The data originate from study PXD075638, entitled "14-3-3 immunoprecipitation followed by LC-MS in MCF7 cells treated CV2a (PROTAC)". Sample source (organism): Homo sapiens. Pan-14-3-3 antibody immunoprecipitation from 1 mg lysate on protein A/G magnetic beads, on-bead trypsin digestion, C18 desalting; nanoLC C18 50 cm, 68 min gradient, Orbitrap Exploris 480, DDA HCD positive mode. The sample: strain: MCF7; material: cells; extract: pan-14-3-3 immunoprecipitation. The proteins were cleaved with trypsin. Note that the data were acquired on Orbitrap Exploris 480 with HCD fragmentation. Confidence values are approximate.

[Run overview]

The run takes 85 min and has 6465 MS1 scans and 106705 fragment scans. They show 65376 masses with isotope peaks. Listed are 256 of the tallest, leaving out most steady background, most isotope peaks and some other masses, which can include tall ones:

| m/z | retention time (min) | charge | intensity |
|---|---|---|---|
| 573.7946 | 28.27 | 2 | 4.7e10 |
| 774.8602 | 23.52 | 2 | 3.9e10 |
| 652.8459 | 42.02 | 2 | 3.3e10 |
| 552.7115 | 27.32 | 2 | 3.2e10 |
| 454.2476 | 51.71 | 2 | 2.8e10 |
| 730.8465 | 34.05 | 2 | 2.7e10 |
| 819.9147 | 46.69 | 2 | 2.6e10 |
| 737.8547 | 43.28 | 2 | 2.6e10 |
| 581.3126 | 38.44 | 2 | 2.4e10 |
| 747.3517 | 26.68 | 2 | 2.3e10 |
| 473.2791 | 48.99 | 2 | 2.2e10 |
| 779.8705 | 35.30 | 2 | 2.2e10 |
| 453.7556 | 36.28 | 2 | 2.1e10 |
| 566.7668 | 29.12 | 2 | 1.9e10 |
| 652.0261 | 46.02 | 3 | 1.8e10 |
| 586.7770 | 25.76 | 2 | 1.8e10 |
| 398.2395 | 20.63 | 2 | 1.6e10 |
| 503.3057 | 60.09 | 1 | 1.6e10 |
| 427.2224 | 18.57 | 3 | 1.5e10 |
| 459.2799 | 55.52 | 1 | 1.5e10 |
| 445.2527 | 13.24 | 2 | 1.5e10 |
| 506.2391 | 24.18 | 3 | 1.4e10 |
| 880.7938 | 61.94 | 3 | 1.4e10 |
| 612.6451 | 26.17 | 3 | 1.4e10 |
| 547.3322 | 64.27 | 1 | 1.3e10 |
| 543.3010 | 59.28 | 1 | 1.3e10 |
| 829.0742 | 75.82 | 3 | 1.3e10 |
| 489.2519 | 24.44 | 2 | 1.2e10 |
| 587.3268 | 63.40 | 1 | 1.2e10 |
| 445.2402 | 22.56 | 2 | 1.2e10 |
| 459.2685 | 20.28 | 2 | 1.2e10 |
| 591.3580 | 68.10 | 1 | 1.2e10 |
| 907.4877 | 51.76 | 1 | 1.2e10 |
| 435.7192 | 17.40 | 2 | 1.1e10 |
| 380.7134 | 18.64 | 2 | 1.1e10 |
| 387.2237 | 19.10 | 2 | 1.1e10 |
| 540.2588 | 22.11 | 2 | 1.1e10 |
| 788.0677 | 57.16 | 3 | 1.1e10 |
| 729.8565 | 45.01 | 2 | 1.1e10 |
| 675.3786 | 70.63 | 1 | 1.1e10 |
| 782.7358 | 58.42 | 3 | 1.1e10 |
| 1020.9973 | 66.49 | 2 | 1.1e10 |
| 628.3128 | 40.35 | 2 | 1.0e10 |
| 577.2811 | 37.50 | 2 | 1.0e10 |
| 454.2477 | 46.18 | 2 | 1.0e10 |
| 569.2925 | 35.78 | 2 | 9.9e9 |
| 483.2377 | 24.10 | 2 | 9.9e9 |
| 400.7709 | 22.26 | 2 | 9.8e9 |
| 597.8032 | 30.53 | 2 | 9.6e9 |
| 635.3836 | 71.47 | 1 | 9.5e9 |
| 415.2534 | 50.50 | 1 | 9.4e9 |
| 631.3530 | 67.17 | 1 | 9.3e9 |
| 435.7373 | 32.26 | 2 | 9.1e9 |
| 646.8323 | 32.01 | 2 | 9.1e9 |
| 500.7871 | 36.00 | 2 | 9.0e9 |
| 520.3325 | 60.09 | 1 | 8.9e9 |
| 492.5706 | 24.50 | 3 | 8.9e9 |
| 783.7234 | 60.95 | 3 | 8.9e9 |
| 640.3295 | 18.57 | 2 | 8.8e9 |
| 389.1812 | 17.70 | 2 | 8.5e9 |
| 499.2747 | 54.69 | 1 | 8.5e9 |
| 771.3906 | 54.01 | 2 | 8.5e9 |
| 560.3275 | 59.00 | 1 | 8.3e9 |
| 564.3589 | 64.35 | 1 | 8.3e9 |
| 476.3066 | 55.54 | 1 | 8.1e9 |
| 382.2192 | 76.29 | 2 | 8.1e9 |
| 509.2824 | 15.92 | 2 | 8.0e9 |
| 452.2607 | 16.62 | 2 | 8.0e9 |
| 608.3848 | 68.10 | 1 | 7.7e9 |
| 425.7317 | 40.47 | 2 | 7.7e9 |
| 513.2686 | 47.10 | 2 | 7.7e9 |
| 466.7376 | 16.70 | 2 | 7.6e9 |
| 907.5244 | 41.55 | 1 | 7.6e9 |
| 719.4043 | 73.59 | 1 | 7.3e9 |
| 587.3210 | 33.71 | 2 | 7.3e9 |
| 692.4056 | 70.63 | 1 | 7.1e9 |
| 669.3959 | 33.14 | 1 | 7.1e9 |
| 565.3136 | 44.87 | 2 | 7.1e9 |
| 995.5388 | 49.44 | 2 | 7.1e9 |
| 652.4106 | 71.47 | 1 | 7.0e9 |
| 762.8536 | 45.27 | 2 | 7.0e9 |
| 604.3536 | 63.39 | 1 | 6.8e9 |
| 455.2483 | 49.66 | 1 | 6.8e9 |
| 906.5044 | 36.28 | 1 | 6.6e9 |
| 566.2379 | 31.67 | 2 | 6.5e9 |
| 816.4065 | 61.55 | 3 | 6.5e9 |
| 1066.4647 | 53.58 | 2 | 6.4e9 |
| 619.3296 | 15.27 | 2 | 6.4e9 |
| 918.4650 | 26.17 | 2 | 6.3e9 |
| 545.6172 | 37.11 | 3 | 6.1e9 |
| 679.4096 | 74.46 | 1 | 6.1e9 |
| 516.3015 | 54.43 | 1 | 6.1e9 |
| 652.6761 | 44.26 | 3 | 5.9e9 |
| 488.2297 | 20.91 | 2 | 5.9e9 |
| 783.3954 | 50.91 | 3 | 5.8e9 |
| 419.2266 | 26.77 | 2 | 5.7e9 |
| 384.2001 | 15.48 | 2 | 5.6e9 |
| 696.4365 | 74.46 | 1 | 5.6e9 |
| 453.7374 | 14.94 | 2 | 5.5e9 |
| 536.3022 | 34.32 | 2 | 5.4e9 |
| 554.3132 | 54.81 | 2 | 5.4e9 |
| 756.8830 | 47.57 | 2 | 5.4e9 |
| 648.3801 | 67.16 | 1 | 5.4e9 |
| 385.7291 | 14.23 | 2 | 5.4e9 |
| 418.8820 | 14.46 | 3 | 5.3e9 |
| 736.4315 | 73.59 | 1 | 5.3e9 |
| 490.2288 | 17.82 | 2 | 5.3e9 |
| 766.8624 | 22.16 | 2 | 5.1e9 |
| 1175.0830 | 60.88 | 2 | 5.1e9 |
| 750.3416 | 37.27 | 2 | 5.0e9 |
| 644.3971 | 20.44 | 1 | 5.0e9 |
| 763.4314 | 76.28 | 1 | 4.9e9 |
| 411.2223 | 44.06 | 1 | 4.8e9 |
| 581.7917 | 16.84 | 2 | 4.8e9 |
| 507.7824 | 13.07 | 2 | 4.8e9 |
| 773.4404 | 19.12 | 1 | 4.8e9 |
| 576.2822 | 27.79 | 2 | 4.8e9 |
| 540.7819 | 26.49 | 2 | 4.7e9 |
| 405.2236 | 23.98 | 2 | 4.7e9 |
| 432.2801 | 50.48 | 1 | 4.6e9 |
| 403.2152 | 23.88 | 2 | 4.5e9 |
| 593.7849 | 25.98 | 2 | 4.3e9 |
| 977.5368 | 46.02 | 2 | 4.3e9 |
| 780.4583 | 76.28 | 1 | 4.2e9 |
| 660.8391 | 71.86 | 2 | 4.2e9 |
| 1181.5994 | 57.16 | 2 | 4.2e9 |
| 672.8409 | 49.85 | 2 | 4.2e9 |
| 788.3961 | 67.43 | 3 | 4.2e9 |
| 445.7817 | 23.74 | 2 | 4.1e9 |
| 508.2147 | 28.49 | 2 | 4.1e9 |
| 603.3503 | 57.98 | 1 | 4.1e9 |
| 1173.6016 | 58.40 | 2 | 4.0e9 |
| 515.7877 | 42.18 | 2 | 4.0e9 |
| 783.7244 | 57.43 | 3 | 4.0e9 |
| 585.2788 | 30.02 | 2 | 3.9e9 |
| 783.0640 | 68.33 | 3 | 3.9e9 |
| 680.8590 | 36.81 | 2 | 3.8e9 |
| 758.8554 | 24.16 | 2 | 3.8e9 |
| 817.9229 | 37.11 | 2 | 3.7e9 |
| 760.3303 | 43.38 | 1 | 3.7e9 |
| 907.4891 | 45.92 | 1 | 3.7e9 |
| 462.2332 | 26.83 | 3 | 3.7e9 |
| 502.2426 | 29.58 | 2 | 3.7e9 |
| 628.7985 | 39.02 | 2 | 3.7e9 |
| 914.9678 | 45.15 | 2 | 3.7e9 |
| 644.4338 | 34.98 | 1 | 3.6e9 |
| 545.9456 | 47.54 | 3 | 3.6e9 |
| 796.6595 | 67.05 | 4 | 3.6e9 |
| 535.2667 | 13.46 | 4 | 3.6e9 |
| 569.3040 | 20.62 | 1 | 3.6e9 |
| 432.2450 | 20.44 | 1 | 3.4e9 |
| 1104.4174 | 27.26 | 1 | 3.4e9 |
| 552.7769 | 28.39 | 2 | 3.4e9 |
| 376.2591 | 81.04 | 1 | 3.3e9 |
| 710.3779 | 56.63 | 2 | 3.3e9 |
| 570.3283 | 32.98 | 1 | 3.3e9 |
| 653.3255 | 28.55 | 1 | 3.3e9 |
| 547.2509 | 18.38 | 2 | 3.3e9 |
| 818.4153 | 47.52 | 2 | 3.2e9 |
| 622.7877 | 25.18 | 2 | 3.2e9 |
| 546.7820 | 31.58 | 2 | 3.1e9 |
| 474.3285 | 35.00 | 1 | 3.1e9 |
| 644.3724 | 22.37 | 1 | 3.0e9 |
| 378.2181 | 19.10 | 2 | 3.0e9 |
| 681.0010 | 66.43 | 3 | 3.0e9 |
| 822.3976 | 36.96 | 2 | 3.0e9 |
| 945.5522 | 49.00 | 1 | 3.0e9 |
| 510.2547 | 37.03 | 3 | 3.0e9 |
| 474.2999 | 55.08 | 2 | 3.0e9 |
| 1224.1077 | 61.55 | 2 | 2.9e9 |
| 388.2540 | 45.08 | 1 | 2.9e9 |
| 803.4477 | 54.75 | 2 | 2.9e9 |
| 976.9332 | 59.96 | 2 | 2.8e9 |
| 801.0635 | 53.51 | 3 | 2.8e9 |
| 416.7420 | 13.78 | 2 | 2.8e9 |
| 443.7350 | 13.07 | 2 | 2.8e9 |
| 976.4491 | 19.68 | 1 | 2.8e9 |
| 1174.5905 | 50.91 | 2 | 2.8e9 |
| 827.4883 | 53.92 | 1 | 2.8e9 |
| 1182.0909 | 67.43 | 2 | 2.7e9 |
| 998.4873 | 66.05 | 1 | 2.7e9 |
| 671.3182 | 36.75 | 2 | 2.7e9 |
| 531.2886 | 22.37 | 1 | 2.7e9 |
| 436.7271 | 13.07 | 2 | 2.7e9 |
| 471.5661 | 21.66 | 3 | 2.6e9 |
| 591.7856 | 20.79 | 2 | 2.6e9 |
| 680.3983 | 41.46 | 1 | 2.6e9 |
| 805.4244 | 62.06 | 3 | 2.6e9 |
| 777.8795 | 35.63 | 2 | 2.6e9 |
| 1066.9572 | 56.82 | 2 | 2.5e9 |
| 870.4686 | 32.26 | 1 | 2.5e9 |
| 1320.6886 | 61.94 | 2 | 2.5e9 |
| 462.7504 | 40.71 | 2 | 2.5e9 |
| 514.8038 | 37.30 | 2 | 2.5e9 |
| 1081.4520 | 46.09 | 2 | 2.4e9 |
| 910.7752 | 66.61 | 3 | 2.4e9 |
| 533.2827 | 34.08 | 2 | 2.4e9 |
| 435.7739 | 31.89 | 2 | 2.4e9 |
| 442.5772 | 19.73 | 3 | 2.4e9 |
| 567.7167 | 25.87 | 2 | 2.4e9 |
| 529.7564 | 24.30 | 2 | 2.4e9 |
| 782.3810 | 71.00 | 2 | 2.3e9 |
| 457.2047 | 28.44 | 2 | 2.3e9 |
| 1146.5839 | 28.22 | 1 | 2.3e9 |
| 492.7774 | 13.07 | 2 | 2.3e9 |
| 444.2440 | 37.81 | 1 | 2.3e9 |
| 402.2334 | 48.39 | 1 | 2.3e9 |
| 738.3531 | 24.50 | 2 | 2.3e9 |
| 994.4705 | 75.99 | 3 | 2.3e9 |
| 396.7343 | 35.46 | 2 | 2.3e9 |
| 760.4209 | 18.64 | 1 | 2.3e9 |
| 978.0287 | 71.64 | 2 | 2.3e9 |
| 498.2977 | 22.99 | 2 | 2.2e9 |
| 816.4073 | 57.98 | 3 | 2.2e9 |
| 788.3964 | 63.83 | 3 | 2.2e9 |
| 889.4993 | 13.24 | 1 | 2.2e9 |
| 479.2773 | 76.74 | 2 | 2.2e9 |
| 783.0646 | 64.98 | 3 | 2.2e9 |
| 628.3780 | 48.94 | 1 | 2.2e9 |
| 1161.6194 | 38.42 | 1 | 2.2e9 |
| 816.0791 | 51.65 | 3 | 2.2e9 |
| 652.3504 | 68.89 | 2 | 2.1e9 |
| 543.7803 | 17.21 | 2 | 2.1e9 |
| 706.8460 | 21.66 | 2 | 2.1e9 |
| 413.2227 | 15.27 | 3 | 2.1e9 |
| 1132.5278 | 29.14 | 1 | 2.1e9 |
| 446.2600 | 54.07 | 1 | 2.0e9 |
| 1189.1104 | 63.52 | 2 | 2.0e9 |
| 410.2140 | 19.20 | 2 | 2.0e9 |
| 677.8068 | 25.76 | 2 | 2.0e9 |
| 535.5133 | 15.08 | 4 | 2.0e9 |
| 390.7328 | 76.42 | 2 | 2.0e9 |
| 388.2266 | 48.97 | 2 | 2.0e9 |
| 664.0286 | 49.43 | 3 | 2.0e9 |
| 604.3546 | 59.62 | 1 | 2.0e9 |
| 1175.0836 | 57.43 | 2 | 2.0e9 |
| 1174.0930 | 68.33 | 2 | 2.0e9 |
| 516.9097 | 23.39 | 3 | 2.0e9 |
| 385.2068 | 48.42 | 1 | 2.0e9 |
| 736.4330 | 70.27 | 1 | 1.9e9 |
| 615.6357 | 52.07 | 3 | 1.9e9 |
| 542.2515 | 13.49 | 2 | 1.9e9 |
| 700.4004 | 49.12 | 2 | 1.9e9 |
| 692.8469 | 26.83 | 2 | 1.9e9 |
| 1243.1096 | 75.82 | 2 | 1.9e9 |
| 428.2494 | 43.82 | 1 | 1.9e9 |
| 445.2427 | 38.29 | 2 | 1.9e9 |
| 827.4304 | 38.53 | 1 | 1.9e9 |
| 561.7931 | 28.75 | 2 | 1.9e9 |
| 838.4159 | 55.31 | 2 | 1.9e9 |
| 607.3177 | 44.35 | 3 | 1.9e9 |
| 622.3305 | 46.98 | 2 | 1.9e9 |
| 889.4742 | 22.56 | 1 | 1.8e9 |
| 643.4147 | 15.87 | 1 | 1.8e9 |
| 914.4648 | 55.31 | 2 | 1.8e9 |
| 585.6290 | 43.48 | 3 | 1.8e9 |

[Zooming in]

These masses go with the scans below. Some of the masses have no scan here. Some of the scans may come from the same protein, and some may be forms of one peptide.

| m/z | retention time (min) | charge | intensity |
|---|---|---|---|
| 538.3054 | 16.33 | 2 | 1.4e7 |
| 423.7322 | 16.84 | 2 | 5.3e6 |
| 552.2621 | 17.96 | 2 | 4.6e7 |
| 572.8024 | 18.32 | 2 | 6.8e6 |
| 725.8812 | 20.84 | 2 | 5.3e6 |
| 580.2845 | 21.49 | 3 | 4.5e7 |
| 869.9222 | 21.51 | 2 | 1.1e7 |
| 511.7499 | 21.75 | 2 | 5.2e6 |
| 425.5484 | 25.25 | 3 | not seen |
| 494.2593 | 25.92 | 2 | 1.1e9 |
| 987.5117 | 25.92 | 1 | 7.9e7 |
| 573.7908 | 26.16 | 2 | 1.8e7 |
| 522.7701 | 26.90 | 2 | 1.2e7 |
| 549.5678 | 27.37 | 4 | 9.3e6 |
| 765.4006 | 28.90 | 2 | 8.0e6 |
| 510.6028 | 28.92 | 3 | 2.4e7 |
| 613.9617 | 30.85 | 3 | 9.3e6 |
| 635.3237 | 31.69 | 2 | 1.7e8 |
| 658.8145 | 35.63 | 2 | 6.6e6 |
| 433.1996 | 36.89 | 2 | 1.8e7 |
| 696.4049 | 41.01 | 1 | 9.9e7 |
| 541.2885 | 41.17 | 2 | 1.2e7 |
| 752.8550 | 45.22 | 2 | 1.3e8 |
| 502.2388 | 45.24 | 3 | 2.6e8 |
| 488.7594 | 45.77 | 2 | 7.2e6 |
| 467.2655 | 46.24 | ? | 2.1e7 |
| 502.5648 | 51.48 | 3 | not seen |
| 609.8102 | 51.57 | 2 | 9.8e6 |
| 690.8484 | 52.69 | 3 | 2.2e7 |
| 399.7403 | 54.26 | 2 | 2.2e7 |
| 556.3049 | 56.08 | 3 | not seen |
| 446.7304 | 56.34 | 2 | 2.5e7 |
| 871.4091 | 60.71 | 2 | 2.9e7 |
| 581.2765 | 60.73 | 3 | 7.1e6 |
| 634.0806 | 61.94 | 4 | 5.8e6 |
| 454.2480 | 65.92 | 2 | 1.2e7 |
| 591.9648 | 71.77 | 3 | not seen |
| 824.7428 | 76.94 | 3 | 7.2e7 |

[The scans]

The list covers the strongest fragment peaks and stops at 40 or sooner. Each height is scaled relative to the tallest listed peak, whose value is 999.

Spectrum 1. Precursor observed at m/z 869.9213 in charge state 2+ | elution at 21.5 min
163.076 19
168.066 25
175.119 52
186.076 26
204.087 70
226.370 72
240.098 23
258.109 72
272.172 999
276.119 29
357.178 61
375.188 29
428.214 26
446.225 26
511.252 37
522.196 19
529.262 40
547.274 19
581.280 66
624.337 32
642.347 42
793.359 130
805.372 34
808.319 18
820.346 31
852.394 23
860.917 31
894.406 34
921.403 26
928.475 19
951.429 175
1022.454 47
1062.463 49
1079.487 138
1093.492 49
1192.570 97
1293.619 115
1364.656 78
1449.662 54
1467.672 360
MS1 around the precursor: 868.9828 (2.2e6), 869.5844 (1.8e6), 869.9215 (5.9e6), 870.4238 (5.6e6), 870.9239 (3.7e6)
Peptide candidates:
- SSTVATLQGTPDHGDPR (high)
Protein: Mitotic interactor and substrate of PLK1 (MISP, Q8IVT2)
Annotated peaks: 175.119 y1 | 258.109 b3-H2O | 272.172 y2 | 276.119 b3 | 357.178 b4-H2O | 375.188 b4 | 428.214 b5-H2O | 446.225 b5 | 522.196 int(PDHGD) | 529.262 b6-H2O | 547.274 b6 | 581.280 y5 | 642.347 b7-H2O | 793.359 y7 | 860.917 precursor-H2O(2+) | 894.406 y8 | 928.475 b10-H2O | 951.429 y9 | 1062.463 y10-NH3 | 1079.487 y10 | 1192.570 y11 | 1293.619 y12 | 1364.656 y13 | 1449.662 b15-H2O | 1467.672 b15

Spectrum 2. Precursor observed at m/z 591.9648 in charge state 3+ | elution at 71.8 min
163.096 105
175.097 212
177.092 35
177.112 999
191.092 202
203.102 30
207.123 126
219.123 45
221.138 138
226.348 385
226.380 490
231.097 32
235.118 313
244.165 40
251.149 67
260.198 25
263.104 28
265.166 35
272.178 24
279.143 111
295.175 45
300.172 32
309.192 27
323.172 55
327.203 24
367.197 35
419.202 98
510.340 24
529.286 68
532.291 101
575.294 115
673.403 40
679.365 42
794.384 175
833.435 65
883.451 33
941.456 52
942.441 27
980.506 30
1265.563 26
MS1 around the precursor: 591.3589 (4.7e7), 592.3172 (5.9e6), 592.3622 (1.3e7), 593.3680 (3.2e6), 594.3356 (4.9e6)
Peptide candidates:
- RFDLFDFC(+57.02)YHLLK (fairly high)
Protein: Cytoplasmic FMR1-interacting protein 2 (CYFIP2, Q96F07)
Annotated peaks: 260.198 y2 | 419.202 b3 | 510.340 y4 | 532.291 b4 | 673.403 y5 | 679.365 b5 | 794.384 b6 | 833.435 y6 | 941.456 b7 | 980.506 y7

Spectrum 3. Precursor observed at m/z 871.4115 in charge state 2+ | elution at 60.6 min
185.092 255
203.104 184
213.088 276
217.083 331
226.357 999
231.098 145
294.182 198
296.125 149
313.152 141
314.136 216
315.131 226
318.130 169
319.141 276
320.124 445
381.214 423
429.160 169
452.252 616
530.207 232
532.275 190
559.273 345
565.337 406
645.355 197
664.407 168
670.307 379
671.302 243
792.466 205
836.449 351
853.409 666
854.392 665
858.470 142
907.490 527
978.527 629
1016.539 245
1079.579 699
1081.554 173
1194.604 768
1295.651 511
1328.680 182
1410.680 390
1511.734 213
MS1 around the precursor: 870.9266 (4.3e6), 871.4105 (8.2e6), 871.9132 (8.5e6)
Peptide candidates:
- ETTDTDTADQVIASFK (high)
Protein: Alpha-actinin-4 (ACTN4, O43707)
Annotated peaks: 203.104 a2 | 213.088 b2-H2O | 217.083 int(TD) | 231.098 b2 | 294.182 y2 | 314.136 b3-H2O | 315.131 int(ADQ) | 318.130 int(TTD) | 381.214 y3 | 429.160 b4-H2O | 452.252 y4 | 530.207 b5-H2O | 565.337 y5 | 664.407 y6 | 792.466 y7 | 907.490 y8 | 978.527 y9 | 1079.579 y10 | 1194.604 y11 | 1295.651 y12 | 1410.680 y13 | 1511.734 y14

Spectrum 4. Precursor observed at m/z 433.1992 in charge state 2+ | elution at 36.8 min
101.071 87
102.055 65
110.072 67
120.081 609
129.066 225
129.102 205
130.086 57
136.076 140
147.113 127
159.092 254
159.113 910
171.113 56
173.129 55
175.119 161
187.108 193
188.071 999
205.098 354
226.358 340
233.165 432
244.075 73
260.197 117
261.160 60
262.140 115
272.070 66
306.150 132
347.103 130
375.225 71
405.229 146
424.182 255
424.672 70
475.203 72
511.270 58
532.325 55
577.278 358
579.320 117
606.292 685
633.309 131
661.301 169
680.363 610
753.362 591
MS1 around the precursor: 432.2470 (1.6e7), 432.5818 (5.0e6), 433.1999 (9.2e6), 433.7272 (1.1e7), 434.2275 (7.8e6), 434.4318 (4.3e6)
Peptide candidates:
- KDTC(+57.02)GVW (low)
Protein: Isoform 6 of Alpha-1A adrenergic receptor (ADRA1A, P35348-6), if the peptide is right
Annotated peaks: 159.092 immonium W | 205.098 y1 | 661.301 b6

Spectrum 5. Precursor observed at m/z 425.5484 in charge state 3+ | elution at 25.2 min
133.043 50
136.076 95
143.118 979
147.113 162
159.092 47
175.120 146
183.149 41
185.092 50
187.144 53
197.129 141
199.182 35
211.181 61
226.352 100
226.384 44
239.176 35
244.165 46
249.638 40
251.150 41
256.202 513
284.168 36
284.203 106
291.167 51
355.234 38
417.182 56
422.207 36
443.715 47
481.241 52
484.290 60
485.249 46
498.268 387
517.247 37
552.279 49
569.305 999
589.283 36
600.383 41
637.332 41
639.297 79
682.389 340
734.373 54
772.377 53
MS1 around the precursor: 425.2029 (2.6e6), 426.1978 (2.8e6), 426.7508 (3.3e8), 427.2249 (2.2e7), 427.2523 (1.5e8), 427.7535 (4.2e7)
Peptide candidates:
- QLFNC(+57.02)QSLHK (fairly high)
Protein: Erbin (ERBIN, Q96RT1)
Annotated peaks: 133.043 immonium C(cam) | 147.113 y1 | 284.168 y2 | 443.715 y7(2+) | 484.290 y4 | 485.249 b4-H2O | 517.247 y8(2+) | 772.377 y6

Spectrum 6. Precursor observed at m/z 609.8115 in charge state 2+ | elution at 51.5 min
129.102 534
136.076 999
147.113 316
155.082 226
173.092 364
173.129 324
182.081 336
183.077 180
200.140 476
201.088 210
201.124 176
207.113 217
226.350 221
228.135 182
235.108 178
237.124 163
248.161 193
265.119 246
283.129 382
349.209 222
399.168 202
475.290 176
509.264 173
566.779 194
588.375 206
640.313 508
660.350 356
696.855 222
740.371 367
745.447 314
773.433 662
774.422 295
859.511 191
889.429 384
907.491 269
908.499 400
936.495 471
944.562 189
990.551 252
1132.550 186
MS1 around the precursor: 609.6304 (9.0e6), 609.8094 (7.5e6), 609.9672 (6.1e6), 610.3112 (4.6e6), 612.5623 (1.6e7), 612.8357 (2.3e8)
Peptide candidates:
- FRENLIYTY (high)
Protein: Unconventional myosin-Ic (MYO1C, O00159)
Annotated peaks: 136.076 immonium Y | 182.081 y1 | 265.119 y2-H2O | 283.129 y2 | 660.350 b5 | 773.433 b6 | 908.499 a7 | 936.495 b7

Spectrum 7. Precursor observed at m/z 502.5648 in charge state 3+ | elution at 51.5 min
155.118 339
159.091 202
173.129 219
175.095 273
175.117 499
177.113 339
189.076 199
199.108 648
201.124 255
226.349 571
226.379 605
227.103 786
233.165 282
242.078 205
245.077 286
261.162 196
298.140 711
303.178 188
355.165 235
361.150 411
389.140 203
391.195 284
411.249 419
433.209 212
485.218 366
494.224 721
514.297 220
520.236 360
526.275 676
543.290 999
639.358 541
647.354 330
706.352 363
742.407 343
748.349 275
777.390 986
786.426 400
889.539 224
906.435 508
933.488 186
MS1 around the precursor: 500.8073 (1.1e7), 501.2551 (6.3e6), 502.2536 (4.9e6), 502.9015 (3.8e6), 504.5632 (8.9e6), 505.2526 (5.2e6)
Peptide candidates:
- C(+57.02)PEN(+0.98)AFFLDHVR (fairly high)
Protein: Unconventional myosin-Ic (MYO1C, O00159)
Annotated peaks: 175.117 y1 | 411.249 y3 | 526.275 y4 | 639.358 y5 | 786.426 y6 | 933.488 y7

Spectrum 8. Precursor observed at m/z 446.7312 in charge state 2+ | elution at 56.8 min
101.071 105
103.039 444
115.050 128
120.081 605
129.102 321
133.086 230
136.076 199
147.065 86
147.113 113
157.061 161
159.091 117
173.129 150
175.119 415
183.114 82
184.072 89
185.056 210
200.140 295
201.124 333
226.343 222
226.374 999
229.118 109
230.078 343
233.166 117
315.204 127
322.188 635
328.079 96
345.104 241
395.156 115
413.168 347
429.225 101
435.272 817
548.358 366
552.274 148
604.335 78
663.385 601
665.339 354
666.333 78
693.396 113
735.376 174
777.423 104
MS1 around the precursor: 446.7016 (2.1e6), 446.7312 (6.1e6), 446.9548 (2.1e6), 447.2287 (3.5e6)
Peptide candidates:
- N(+0.98)NDLLFR (medium)
- NN(+0.98)DLLFR (very low)
Too few site-determining ions to place the modification firmly.
Protein: Unconventional myosin-Ic (MYO1C, O00159) (or a close relative)
Annotated peaks (first sequence): 120.081 immonium F | 175.119 y1 | 201.124 int(DL-CO) | 229.118 int(DL) | 230.078 b2 | 322.188 y2 | 328.079 b3-NH3 | 345.104 b3 | 435.272 y3 | 548.358 y4 | 663.385 y5 | 777.423 y6

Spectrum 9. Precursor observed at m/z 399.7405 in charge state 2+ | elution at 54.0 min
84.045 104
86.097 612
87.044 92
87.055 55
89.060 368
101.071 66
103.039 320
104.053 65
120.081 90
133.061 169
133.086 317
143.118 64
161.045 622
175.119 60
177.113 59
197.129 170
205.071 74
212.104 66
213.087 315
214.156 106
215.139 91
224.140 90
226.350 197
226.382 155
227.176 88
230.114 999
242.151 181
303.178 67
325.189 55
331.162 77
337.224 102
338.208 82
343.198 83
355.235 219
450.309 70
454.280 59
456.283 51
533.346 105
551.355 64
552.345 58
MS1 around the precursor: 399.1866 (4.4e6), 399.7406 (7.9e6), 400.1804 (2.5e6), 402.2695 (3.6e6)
Peptide candidates:
- QLLLTPN (high)
Protein: Unconventional myosin-Ic (MYO1C, O00159)
Annotated peaks: 84.045 immonium Q-NH3 | 86.097 immonium L/I | 87.055 immonium N | 101.071 a1 | 133.061 y1 | 197.129 int(LT-H2O) | 212.104 y2-H2O | 213.087 y2-NH3 | 214.156 a2 | 215.139 int(LT) | 224.140 b2-H2O | 227.176 int(LL) | 230.114 y2 | 242.151 b2 | 331.162 y3 | 337.224 b3-H2O | 338.208 b3-NH3 | 355.235 b3 | 450.309 b4-H2O | 551.355 b5-H2O | 552.345 b5-NH3

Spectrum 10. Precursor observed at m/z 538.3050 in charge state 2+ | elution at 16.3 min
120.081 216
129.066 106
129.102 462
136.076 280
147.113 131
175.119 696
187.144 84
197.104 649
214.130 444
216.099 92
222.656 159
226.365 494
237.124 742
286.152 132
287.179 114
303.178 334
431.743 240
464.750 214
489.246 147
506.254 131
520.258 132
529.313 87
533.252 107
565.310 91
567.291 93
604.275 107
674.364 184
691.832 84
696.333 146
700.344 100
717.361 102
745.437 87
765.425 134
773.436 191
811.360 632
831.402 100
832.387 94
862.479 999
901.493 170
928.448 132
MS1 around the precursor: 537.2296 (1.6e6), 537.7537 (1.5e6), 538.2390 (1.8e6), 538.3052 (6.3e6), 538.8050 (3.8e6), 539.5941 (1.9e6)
Peptide candidates:
- GRPSLYVQR (high)
Protein: Mitotic interactor and substrate of PLK1 (MISP, Q8IVT2)
Annotated peaks: 136.076 immonium Y | 175.119 y1 | 197.104 b2-NH3 | 214.130 b2 | 286.152 y2-NH3 | 303.178 y2 | 431.743 y7(2+) | 565.310 y4 | 674.364 b6 | 745.437 a7 | 765.425 y6 | 773.436 b7 | 862.479 y7 | 901.493 b8

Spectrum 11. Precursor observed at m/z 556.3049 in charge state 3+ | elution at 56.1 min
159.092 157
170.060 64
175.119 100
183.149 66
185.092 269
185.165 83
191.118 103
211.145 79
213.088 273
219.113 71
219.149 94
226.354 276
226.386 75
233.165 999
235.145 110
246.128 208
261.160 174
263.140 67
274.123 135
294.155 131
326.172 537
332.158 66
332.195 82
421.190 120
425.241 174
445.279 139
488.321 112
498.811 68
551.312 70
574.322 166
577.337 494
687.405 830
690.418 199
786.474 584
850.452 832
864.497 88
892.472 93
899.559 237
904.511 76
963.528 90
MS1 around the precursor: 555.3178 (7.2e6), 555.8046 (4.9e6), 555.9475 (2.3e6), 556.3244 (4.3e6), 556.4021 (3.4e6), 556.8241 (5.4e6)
Peptide candidates:
- WGPVHSVSTDISLLR (low)
Protein: Selenocysteine insertion sequence-binding protein 2 (SECISBP2, Q96T21), if the peptide is right
Annotated peaks: 159.092 immonium W | 175.119 y1 | 488.321 y4 | 904.511 y8

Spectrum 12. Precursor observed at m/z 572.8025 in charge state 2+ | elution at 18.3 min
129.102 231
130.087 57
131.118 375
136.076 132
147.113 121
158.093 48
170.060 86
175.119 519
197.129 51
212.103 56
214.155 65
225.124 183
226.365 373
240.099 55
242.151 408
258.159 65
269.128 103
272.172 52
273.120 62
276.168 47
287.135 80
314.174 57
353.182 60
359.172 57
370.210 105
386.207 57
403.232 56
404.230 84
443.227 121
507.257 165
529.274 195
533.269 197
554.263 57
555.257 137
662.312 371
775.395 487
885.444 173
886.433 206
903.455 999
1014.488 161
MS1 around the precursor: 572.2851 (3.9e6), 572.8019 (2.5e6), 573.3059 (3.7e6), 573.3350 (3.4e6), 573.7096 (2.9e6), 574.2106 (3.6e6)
Peptide candidates:
- LQQLEEQTR (high)
Protein: Bridging integrator 3 (BIN3, Q9NQY0)
Annotated peaks: 158.093 y1-NH3 | 175.119 y1 | 214.155 a2 | 225.124 b2-NH3 | 242.151 b2 | 258.159 y2-H2O | 276.168 y2 | 353.182 b3-NH3 | 370.210 b3 | 404.230 y3 | 443.227 y7-H2O(2+) | 507.257 y8-H2O(2+) | 533.269 y4 | 662.312 y5 | 775.395 y6 | 885.444 y7-H2O | 886.433 y7-NH3 | 903.455 y7 | 1014.488 y8-NH3

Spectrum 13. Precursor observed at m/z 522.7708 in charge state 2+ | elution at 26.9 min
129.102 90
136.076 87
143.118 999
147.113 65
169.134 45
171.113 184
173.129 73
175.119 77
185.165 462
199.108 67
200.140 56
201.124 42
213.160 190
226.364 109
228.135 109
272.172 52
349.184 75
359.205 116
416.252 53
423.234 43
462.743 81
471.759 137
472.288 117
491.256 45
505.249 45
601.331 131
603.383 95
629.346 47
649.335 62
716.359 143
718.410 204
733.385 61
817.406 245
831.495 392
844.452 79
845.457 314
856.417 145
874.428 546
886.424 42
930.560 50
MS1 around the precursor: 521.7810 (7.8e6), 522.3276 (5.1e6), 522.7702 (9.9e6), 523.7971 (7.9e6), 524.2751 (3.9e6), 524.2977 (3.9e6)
Peptide candidates:
- (+57.02)-LGTDEISPR (fairly high)
Protein: Unconventional myosin-Ic (MYO1C, O00159)
Annotated peaks: 143.118 a1 | 171.113 b1 | 173.129 int(IS-CO) | 175.119 y1 | 200.140 a2 | 201.124 int(IS) | 228.135 b2 | 272.172 y2 | 359.205 y3 | 472.288 y4 | 601.331 y5 | 716.359 y6 | 817.406 y7 | 856.417 y8-H2O | 874.428 y8

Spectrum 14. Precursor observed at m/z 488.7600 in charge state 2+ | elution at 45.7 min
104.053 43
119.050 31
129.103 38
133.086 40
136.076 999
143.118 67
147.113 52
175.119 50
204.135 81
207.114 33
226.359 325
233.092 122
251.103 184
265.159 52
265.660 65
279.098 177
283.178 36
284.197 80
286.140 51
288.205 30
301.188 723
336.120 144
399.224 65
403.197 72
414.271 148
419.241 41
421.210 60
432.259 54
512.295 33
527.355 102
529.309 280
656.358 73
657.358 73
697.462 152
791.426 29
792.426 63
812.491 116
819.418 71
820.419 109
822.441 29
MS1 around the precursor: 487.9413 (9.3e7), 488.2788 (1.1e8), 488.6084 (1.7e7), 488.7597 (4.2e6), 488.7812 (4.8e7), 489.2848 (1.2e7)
Peptide candidates: unassigned
Part of the spectrum fits: YDGIILPGK (2+, m/z 488.28): 147.113 y1 | 204.135 y2 | 279.098 b2 | 301.188 y3 | 336.120 b3 | 414.271 y4 | 527.355 y5 | 697.462 y7 | 812.491 y8

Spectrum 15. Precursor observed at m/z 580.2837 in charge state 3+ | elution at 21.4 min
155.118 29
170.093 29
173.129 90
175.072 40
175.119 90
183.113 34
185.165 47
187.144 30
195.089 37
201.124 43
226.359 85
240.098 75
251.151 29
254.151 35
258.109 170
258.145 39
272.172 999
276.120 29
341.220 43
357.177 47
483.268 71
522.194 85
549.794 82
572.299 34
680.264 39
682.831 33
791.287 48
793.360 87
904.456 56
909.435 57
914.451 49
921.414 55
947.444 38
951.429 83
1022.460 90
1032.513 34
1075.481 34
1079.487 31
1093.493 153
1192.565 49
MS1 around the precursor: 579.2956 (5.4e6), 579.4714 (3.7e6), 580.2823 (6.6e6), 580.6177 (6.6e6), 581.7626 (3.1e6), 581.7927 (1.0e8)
Same neutral mass as scan 1, in a different charge state and at about the same time. Recurring here: scan 1's b3, y1, y2, y7, y9, y10 and y11.
Peptide candidates:
- SSTVATLQGTPDHGDPR (high)
Protein: Mitotic interactor and substrate of PLK1 (MISP, Q8IVT2)
Annotated peaks: 173.129 int(TV-CO) | 175.072 b2 | 175.119 y1 | 183.113 int(TV-H2O) | 195.089 int(HG) | 201.124 int(TV) | 258.109 b3-H2O | 272.172 y2 | 276.120 b3 | 357.177 b4-H2O | 522.194 int(PDHGD) | 682.831 y13(2+) | 793.360 y7 | 951.429 y9 | 1079.487 y10 | 1192.565 y11

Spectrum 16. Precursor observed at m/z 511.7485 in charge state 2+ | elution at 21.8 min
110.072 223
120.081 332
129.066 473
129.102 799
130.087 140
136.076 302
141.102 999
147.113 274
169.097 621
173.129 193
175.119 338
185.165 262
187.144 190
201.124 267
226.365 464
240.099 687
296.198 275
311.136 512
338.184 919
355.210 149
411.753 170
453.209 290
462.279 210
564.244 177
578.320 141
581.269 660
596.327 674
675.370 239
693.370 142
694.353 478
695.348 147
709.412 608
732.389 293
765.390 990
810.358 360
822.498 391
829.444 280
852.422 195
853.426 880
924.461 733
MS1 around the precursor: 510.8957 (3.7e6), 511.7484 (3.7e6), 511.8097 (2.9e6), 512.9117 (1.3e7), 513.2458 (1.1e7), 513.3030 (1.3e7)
Peptide candidates:
- EQALQDYR (high)
Protein: Bridging integrator 3 (BIN3, Q9NQY0)
Annotated peaks: 136.076 immonium Y | 175.119 y1 | 240.099 b2-H2O | 311.136 b3-H2O | 338.184 y2 | 453.209 y3 | 564.244 y4-NH3 | 581.269 y4 | 694.353 y5 | 765.390 y6

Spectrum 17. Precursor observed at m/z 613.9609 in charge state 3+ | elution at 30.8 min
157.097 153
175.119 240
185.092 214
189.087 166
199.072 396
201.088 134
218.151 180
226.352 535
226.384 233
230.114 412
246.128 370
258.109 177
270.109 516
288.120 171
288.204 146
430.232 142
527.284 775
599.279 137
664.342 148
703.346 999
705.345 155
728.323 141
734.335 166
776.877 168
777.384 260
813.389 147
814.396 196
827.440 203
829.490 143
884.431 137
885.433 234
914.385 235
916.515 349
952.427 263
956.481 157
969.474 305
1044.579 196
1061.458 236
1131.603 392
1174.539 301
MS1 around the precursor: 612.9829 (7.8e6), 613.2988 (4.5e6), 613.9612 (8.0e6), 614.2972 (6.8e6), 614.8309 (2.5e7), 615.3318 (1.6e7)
Peptide candidates:
- DTAFPGASHESSGNPPLR (fairly high)
Protein: Rho-related BTB domain-containing protein 3 (RHOBTB3, O94955)
Annotated peaks: 175.119 y1 | 189.087 a2 | 199.072 b2-H2O | 270.109 b3-H2O | 288.120 b3 | 288.204 y2 | 703.346 y14(2+) | 776.877 y15(2+) | 777.384 y15(2+)+i | 827.440 y8 | 956.481 y9
Another precursor seems to contribute: ERPTDEEGFLHPPGEK (3+, m/z 613.30): 430.232 y4 | 527.284 y5 | 599.279 b5 | 664.342 y6 | 728.323 b6 | 914.385 b8 | 1061.458 b9 | 1174.539 b10

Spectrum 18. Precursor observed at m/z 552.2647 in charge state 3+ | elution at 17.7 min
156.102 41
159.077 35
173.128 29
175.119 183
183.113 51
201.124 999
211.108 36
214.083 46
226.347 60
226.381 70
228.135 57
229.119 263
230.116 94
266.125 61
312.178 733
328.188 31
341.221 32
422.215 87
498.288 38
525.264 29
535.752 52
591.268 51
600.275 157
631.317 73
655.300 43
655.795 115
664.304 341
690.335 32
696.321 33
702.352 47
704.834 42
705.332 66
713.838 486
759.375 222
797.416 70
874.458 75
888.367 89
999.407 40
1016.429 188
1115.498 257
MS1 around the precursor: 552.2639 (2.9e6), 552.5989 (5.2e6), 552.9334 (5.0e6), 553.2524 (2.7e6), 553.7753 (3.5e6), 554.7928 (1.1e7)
Peptide candidates:
- DIVQETQREEDHR (high)
Protein: Mitotic interactor and substrate of PLK1 (MISP, Q8IVT2)
Annotated peaks: 175.119 y1 | 201.124 a2 | 211.108 b2-H2O | 228.135 int(VQ) | 229.119 b2 | 230.116 int(TQ) | 312.178 y2 | 328.188 b3 | 341.221 int(IVQ) | 535.752 y8(2+) | 591.268 y9-H2O(2+) | 600.275 y9(2+) | 655.300 y10-H2O(2+) | 655.795 y10-NH3(2+) | 664.304 y10(2+) | 704.834 y11-H2O(2+) | 705.332 y11-H2O(2+)+i | 713.838 y11(2+)

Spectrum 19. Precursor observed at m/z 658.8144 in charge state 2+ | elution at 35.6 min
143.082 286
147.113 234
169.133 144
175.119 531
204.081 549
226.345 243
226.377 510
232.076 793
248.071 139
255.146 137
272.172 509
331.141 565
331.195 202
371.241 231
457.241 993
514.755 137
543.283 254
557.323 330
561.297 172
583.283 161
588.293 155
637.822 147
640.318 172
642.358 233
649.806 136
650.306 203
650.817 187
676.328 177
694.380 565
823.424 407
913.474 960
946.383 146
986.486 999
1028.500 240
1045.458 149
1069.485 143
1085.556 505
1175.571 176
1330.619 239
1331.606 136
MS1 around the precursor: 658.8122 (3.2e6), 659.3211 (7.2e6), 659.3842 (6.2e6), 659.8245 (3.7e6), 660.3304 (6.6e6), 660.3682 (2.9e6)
Peptide candidates:
- C(+57.02)AVYEHWVPR (high)
Protein: UDP-glucose 6-dehydrogenase (UGDH, O60701)
Annotated peaks: 175.119 y1 | 204.081 a2 | 232.076 b2 | 255.146 y2-NH3 | 272.172 y2 | 331.141 b3 | 371.241 y3 | 543.283 y8(2+) | 557.323 y4 | 649.806 precursor-H2O(2+) | 650.306 precursor-NH3(2+) | 694.380 y5 | 823.424 y6 | 946.383 b7 | 986.486 y7 | 1045.458 b8 | 1085.556 y8

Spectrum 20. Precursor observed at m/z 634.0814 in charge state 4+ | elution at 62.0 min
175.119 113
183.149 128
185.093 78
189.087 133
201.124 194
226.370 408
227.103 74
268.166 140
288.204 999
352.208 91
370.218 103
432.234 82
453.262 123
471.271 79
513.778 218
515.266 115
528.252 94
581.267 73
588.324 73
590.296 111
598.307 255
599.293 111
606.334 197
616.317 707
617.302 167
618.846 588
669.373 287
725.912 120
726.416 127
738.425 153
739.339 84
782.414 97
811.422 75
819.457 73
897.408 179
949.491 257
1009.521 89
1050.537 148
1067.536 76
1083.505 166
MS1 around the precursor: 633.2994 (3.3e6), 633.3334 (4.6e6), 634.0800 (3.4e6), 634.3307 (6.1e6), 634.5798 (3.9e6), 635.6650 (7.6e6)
Peptide candidates:
- TSDSLHQQWLTPIPSRPWDLR (fairly high)
Protein: Immunoglobulin-like domain-containing receptor 1 (ILDR1, Q86SU0)
Annotated peaks: 175.119 y1 | 185.093 int(PS) | 189.087 b2 | 201.124 int(SL) | 288.204 y2 | 513.778 y8(2+) | 618.846 y10(2+) | 669.373 y11(2+) | 725.912 y12(2+) | 726.416 y12(2+)+i | 782.414 y19(3+) | 811.422 y20(3+) | 897.408 b8 | 1009.521 y8-NH3

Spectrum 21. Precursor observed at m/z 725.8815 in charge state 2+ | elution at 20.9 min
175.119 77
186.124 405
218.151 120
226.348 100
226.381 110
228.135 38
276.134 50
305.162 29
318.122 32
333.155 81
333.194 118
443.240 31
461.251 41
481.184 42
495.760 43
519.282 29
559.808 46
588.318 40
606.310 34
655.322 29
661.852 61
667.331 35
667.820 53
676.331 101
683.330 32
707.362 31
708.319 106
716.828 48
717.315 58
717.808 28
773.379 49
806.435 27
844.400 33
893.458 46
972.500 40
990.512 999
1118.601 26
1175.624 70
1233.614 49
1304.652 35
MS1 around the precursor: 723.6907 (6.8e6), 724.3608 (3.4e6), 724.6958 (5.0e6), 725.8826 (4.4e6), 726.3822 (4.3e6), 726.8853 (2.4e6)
Peptide candidates:
- GAFGKPSSLSTAEAK (high)
Protein: Mitotic interactor and substrate of PLK1 (MISP, Q8IVT2)
Annotated peaks: 186.124 int(GK) | 218.151 y2 | 276.134 b3 | 305.162 a4 | 333.155 b4 | 333.194 int(FGK) | 443.240 b5-H2O | 461.251 b5 | 495.760 y10(2+) | 519.282 y5 | 559.808 y11(2+) | 588.318 y12(2+) | 606.310 y6 | 661.852 y13(2+) | 806.435 y8 | 893.458 y9 | 972.500 y10-H2O | 990.512 y10 | 1118.601 y11 | 1175.624 y12 | 1233.614 b13 | 1304.652 b14

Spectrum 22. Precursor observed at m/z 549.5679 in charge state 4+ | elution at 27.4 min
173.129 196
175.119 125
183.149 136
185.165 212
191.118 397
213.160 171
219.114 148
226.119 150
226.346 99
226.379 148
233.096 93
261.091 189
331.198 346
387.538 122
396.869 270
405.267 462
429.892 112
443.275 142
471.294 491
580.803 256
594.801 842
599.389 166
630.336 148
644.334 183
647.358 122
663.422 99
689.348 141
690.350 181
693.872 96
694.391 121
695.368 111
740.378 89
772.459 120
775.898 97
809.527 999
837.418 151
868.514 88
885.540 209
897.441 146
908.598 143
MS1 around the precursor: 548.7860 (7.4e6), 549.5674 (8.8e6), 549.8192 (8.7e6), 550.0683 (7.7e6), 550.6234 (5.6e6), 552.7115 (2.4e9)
Peptide candidates:
- AFNKPHLAN(+0.98)GHVVPIKPQVK (medium)
Protein: Mitotic interactor and substrate of PLK1 (MISP, Q8IVT2), if the peptide is right
Annotated peaks: 191.118 a2 | 219.114 b2 | 226.119 int(PQ) | 396.869 b11(3+) | 405.267 y7(2+) | 429.892 b12(3+) | 471.294 y4 | 594.801 b11(2+) | 599.389 y5 | 644.334 b12(2+) | 663.422 int(PIKPQV) | 693.872 b13(2+) | 695.368 b6 | 809.527 y7 | 908.598 y8

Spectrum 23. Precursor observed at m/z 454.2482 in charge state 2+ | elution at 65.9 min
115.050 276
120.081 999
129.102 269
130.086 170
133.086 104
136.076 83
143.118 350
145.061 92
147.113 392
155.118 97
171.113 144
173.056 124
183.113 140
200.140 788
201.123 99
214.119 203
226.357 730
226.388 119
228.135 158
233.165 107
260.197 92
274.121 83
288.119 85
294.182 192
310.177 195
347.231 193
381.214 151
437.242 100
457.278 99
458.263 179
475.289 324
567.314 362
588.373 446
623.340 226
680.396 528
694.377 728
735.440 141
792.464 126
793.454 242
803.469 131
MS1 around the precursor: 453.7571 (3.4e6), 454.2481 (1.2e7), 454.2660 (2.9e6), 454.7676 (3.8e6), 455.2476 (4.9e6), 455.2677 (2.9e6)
Peptide candidates:
- (+43.01)-AVASEIFK (fairly high)
Protein: Unconventional myosin-Ic (MYO1C, O00159)
Annotated peaks: 115.050 b1 | 120.081 immonium F | 129.102 y1-H2O | 130.086 y1-NH3 | 147.113 y1 | 214.119 b2 | 288.119 int(ASE) | 294.182 y2 | 623.340 y5 | 694.377 y6 | 793.454 y7

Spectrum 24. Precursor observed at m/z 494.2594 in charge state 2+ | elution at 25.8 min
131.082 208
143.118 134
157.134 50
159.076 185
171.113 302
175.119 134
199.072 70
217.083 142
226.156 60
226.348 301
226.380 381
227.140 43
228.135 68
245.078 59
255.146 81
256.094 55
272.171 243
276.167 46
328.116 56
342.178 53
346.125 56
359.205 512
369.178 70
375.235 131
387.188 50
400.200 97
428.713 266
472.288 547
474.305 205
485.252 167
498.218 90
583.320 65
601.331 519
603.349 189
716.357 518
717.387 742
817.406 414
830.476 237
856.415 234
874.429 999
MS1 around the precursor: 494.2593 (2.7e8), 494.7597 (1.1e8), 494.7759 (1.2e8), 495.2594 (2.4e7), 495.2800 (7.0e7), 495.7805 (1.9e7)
Against scan 13, the neutral mass is about 57.02 Da lighter. Recurring here: scan 13's y1, y2, y3, y4, y5, y7 and y8. Shifted by that mass: scan 13's b2 to 171.113.
Peptide candidates:
- LGTDEISPR (high)
Protein: Unconventional myosin-Ic (MYO1C, O00159)
Annotated peaks: 131.082 int(GT-CO) | 143.118 a2 | 159.076 int(GT) | 171.113 b2 | 175.119 y1 | 199.072 int(TD-H2O) | 217.083 int(TD) | 228.135 y4-NH3(2+) | 245.078 int(DE) | 255.146 y2-NH3 | 272.171 y2 | 328.116 int(TDE-H2O) | 342.178 y3-NH3 | 346.125 int(TDE) | 359.205 y3 | 369.178 b4-H2O | 387.188 b4 | 400.200 y7-H2O(2+) | 428.713 y8-H2O(2+) | 472.288 y4 | 485.252 precursor-H2O(2+) | 498.218 b5-H2O | 583.320 y5-H2O | 601.331 y5 | 817.406 y7 | 856.415 y8-H2O | 874.429 y8

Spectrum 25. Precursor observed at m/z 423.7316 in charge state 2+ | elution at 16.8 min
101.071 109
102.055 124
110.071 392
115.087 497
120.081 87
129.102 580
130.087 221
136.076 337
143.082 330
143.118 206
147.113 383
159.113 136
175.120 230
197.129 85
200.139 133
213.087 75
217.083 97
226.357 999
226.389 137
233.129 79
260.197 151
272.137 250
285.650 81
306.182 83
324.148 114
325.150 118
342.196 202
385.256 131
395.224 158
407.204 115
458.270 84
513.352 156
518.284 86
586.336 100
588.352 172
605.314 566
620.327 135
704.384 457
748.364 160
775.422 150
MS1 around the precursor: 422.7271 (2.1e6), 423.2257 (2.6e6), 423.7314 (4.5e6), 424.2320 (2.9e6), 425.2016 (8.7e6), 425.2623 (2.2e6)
Peptide candidates:
- AAVSEELK (high)
Protein: Innate immunity activator protein (INAVA, Q3KP66) (or a close relative)
Annotated peaks: 102.055 immonium E | 115.087 a2 | 129.102 y1-H2O | 130.087 y1-NH3 | 143.082 b2 | 147.113 y1 | 260.197 y2 | 518.284 y4 | 605.314 y5 | 704.384 y6 | 775.422 y7

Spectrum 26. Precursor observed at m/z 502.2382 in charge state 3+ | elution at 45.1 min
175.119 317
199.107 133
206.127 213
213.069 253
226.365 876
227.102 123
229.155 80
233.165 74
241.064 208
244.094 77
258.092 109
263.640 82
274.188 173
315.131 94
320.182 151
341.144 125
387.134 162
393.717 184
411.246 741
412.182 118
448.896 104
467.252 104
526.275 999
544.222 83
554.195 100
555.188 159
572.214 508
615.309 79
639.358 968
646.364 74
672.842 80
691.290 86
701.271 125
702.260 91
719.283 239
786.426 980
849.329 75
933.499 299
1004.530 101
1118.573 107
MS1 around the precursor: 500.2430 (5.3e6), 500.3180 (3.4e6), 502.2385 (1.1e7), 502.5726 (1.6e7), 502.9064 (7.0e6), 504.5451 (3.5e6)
Against scan 7, this peptide measures about 0.98 Da lighter. The peaks in common include that scan's y1, y3, y4, y5, y6 and y7.
Peptide candidates:
- C(+57.02)PENAFFLDHVR (high)
Protein: Unconventional myosin-Ic (MYO1C, O00159)
Annotated peaks: 175.119 y1 | 199.107 int(PE-CO) | 206.127 y3(2+) | 227.102 int(PE) | 244.094 int(EN) | 258.092 b2 | 263.640 y4(2+) | 274.188 y2 | 315.131 int(ENA) | 320.182 y5(2+) | 341.144 int(PEN) | 387.134 b3 | 393.717 y6(2+) | 411.246 y3 | 412.182 int(PENA) | 448.896 y11(3+) | 467.252 y7(2+) | 526.275 y4 | 544.222 a5 | 555.188 b5-NH3 | 572.214 b5 | 615.309 y10-H2O(2+) | 639.358 y5 | 672.842 y11(2+) | 691.290 a6 | 701.271 b6-H2O | 702.260 b6-NH3 | 719.283 b6 | 786.426 y6 | 849.329 b7-NH3 | 933.499 y7 | 1004.530 y8 | 1118.573 y9

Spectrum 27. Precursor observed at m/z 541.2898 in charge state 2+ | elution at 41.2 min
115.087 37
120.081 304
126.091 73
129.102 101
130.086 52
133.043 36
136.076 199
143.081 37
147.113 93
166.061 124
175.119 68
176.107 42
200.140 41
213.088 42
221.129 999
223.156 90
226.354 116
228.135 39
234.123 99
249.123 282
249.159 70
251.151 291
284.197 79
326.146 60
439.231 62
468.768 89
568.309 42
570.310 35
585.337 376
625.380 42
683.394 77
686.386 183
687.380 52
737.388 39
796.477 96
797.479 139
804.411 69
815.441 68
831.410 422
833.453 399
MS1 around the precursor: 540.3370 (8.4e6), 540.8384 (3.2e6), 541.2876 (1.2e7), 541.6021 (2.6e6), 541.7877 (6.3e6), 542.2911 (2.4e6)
Peptide candidates:
- TFFTPNNIK (high)
Protein: Probable ATP-dependent RNA helicase DDX5 (DDX5, P17844)
Annotated peaks: 120.081 immonium F | 129.102 y1-H2O | 130.086 y1-NH3 | 147.113 y1 | 200.140 int(NI-CO) | 221.129 a2 | 228.135 int(NI) | 249.123 b2 | 326.146 int(PNN) | 439.231 int(PNNI) | 568.309 y5-NH3 | 585.337 y5 | 686.386 y6 | 815.441 y7-H2O | 833.453 y7

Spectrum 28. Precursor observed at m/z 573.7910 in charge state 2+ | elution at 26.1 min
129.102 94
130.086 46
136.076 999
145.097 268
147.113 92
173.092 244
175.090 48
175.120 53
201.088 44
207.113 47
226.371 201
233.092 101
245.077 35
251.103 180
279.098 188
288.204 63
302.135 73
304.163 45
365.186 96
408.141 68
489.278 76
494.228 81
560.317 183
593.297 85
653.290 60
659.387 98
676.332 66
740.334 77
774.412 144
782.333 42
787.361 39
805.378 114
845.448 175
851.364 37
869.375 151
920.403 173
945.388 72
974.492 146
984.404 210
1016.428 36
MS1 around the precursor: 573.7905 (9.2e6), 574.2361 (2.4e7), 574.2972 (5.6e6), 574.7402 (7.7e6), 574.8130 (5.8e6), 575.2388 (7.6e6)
Peptide candidates: not identified
Part of the spectrum fits: YDEM(+15.99)VESMK (2+, m/z 574.24): 147.113 y1 | 279.098 b2 | 365.186 y3 | 408.141 b3 | 494.228 y4 | 593.297 y5 | 740.334 y6 | 869.375 y7 | 984.404 y8

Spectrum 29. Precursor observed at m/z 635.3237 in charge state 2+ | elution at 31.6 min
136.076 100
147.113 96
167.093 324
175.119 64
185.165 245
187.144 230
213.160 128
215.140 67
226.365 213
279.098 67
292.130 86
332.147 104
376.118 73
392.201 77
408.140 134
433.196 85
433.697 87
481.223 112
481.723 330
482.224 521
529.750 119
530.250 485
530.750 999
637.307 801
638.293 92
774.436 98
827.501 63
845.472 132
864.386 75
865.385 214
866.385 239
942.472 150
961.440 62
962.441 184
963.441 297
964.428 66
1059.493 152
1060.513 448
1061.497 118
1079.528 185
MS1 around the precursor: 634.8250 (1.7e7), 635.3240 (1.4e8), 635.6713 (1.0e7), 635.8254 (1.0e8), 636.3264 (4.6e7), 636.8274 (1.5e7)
Peptide candidates:
- LPPVQESQSER (very low)
Protein: Elongin-A2 (ELOA2, Q8IYF1), if the peptide is right
Annotated peaks: 175.119 y1 | 481.723 y8(2+) | 530.250 y9(2+) | 962.441 y8 | 1059.493 y9

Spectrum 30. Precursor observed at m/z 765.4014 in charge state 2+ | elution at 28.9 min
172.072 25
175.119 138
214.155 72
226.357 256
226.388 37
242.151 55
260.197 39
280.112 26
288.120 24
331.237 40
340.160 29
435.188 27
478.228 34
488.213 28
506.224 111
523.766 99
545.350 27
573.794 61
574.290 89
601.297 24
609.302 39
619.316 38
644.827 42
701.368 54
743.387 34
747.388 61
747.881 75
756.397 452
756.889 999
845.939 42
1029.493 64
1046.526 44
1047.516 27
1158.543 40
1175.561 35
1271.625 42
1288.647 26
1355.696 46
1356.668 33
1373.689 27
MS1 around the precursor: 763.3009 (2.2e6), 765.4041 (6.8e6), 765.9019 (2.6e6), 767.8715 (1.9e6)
Peptide candidates:
- QLLEGGEEETLRR (high)
Protein: Unconventional myosin-Ic (MYO1C, O00159)
Annotated peaks: 175.119 y1 | 214.155 a2 | 242.151 b2 | 523.766 y9(2+) | 545.350 y4 | 644.827 y11(2+) | 701.368 y12(2+) | 756.397 precursor-H2O(2+) | 756.889 precursor-NH3(2+) | 1029.493 y9-NH3 | 1046.526 y9 | 1158.543 y10-NH3 | 1175.561 y10 | 1271.625 y11-NH3 | 1288.647 y11 | 1355.696 b12

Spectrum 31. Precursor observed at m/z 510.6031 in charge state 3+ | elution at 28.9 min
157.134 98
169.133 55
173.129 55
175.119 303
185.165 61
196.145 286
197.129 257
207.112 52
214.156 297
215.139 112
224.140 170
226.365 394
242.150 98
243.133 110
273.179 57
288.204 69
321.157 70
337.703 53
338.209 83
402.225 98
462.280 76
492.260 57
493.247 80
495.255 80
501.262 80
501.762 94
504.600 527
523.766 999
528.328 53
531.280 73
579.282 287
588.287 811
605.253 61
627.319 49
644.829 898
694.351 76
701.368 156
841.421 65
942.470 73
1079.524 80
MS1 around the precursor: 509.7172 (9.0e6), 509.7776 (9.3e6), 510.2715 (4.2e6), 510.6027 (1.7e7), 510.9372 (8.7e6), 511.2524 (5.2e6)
Same neutral mass as scan 30, at another charge and at about the same time. The peaks in common include that scan's b2, y1, y9(2+), y11(2+) and y12(2+).
Peptide candidates:
- QLLEGGEEETLRR (high)
Protein: Unconventional myosin-Ic (MYO1C, O00159)
Annotated peaks: 175.119 y1 | 197.129 int(TL-H2O) | 214.156 a2 | 215.139 int(TL) | 224.140 b2-H2O | 242.150 b2 | 243.133 int(LE) | 273.179 y4(2+) | 337.703 y5(2+) | 338.209 b3-NH3 | 402.225 y6(2+) | 495.255 y8(2+) | 504.600 precursor-H2O(3+) | 523.766 y9(2+) | 528.328 y4-NH3 | 579.282 y10-H2O(2+) | 588.287 y10(2+) | 644.829 y11(2+) | 701.368 y12(2+)

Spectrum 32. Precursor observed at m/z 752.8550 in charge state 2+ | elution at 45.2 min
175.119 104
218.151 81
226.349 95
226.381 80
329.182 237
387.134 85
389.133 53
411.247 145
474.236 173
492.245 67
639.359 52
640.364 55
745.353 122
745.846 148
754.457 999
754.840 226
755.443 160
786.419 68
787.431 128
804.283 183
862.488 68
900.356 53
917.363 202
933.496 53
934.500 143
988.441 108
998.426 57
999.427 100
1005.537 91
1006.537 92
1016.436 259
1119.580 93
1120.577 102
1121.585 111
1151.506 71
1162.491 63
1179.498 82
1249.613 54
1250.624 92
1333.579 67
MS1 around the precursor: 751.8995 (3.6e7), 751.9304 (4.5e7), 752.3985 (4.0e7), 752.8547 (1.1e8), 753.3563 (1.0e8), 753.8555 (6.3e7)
Same neutral mass as scan 26, in a different charge state and at about the same time. The peaks in common include that scan's b3, y1, y3, y5 and y7.
Peptide candidates:
- C(+57.02)PENAFFLDHVR (fairly high)
Protein: Unconventional myosin-Ic (MYO1C, O00159)
Annotated peaks: 175.119 y1 | 387.134 b3 | 411.247 y3 | 639.359 y5 | 933.496 y7

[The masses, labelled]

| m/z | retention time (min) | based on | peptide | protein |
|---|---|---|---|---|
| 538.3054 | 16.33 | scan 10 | GRPSLYVQR | MISP |
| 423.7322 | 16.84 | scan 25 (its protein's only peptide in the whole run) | AAVSEELK | INAVA (or a close relative) (rests on one peptide) |
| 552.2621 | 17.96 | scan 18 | DIVQETQREEDHR | MISP |
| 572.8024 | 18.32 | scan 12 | LQQLEEQTR | BIN3 |
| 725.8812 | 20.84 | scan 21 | GAFGKPSSLSTAEAK | MISP |
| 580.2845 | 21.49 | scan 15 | SSTVATLQGTPDHGDPR | MISP |
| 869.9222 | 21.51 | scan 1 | SSTVATLQGTPDHGDPR | MISP |
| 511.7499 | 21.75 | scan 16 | EQALQDYR | BIN3 |
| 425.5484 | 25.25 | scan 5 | QLFNC(+57.02)QSLHK | ERBIN |
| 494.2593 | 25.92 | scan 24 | LGTDEISPR | MYO1C |
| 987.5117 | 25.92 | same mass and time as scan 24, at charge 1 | LGTDEISPR | MYO1C |
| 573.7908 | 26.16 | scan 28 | unassigned | - |
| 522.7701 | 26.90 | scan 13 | (+57.02)-LGTDEISPR | MYO1C |
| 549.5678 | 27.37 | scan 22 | AFNKPHLAN(+0.98)GHVVPIKPQVK (uncertain) | MISP, if the peptide is right |
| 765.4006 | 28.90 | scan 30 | QLLEGGEEETLRR | MYO1C |
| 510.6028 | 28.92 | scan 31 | QLLEGGEEETLRR | MYO1C |
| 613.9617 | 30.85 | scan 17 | DTAFPGASHESSGNPPLR | RHOBTB3 |
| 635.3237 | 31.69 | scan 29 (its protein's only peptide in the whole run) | LPPVQESQSER (only a guess) | ELOA2, if the peptide is right (rests on one peptide) |
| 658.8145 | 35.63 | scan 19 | C(+57.02)AVYEHWVPR | UGDH |
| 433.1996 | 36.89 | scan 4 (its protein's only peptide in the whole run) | KDTC(+57.02)GVW (uncertain) | ADRA1A, if the peptide is right (rests on one peptide) |
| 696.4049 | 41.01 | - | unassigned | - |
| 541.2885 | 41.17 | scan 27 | TFFTPNNIK | DDX5 |
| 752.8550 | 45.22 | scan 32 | C(+57.02)PENAFFLDHVR | MYO1C |
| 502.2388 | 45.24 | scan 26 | C(+57.02)PENAFFLDHVR | MYO1C |
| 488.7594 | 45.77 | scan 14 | unassigned | - |
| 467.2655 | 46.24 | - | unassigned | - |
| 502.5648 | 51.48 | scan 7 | C(+57.02)PEN(+0.98)AFFLDHVR | MYO1C |
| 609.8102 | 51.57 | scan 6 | FRENLIYTY | MYO1C |
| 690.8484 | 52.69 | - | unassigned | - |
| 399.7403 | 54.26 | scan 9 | QLLLTPN | MYO1C |
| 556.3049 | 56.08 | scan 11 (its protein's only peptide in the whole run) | WGPVHSVSTDISLLR (uncertain) | SECISBP2, if the peptide is right (rests on one peptide) |
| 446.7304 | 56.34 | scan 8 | N(+0.98)NDLLFR (site uncertain) | MYO1C (or a close relative) |
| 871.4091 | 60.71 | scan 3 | ETTDTDTADQVIASFK | ACTN4 |
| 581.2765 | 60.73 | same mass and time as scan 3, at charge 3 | ETTDTDTADQVIASFK | ACTN4 |
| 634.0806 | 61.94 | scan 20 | TSDSLHQQWLTPIPSRPWDLR | ILDR1 |
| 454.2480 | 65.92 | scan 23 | (+43.01)-AVASEIFK | MYO1C |
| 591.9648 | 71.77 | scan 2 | RFDLFDFC(+57.02)YHLLK | CYFIP2 |
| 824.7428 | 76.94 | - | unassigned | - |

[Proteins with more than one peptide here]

- Scans 1, 10, 15, 18 and 21: 4 peptides of Mitotic interactor and substrate of PLK1 (MISP, Q8IVT2). These scans cover residues 155-171, 345-366 and 442-456 of its 679 residues. Scan 22 may belong here too.
- Scans 6, 7, 8, 9, 13, 23, 24, 26, 30, 31 and 32: 7 peptides of Unconventional myosin-Ic (MYO1C, O00159). These scans cover residues 71-79, 242-254, 562-568, 802-813, 875-882, 901-909 and 939-945 of its 1063 residues. 1 of the peptides could also come from a close relative.
- Scans 12 and 16: 2 peptides of Bridging integrator 3 (BIN3, Q9NQY0). These scans cover residues 31-39 and 129-136 of its 253 residues.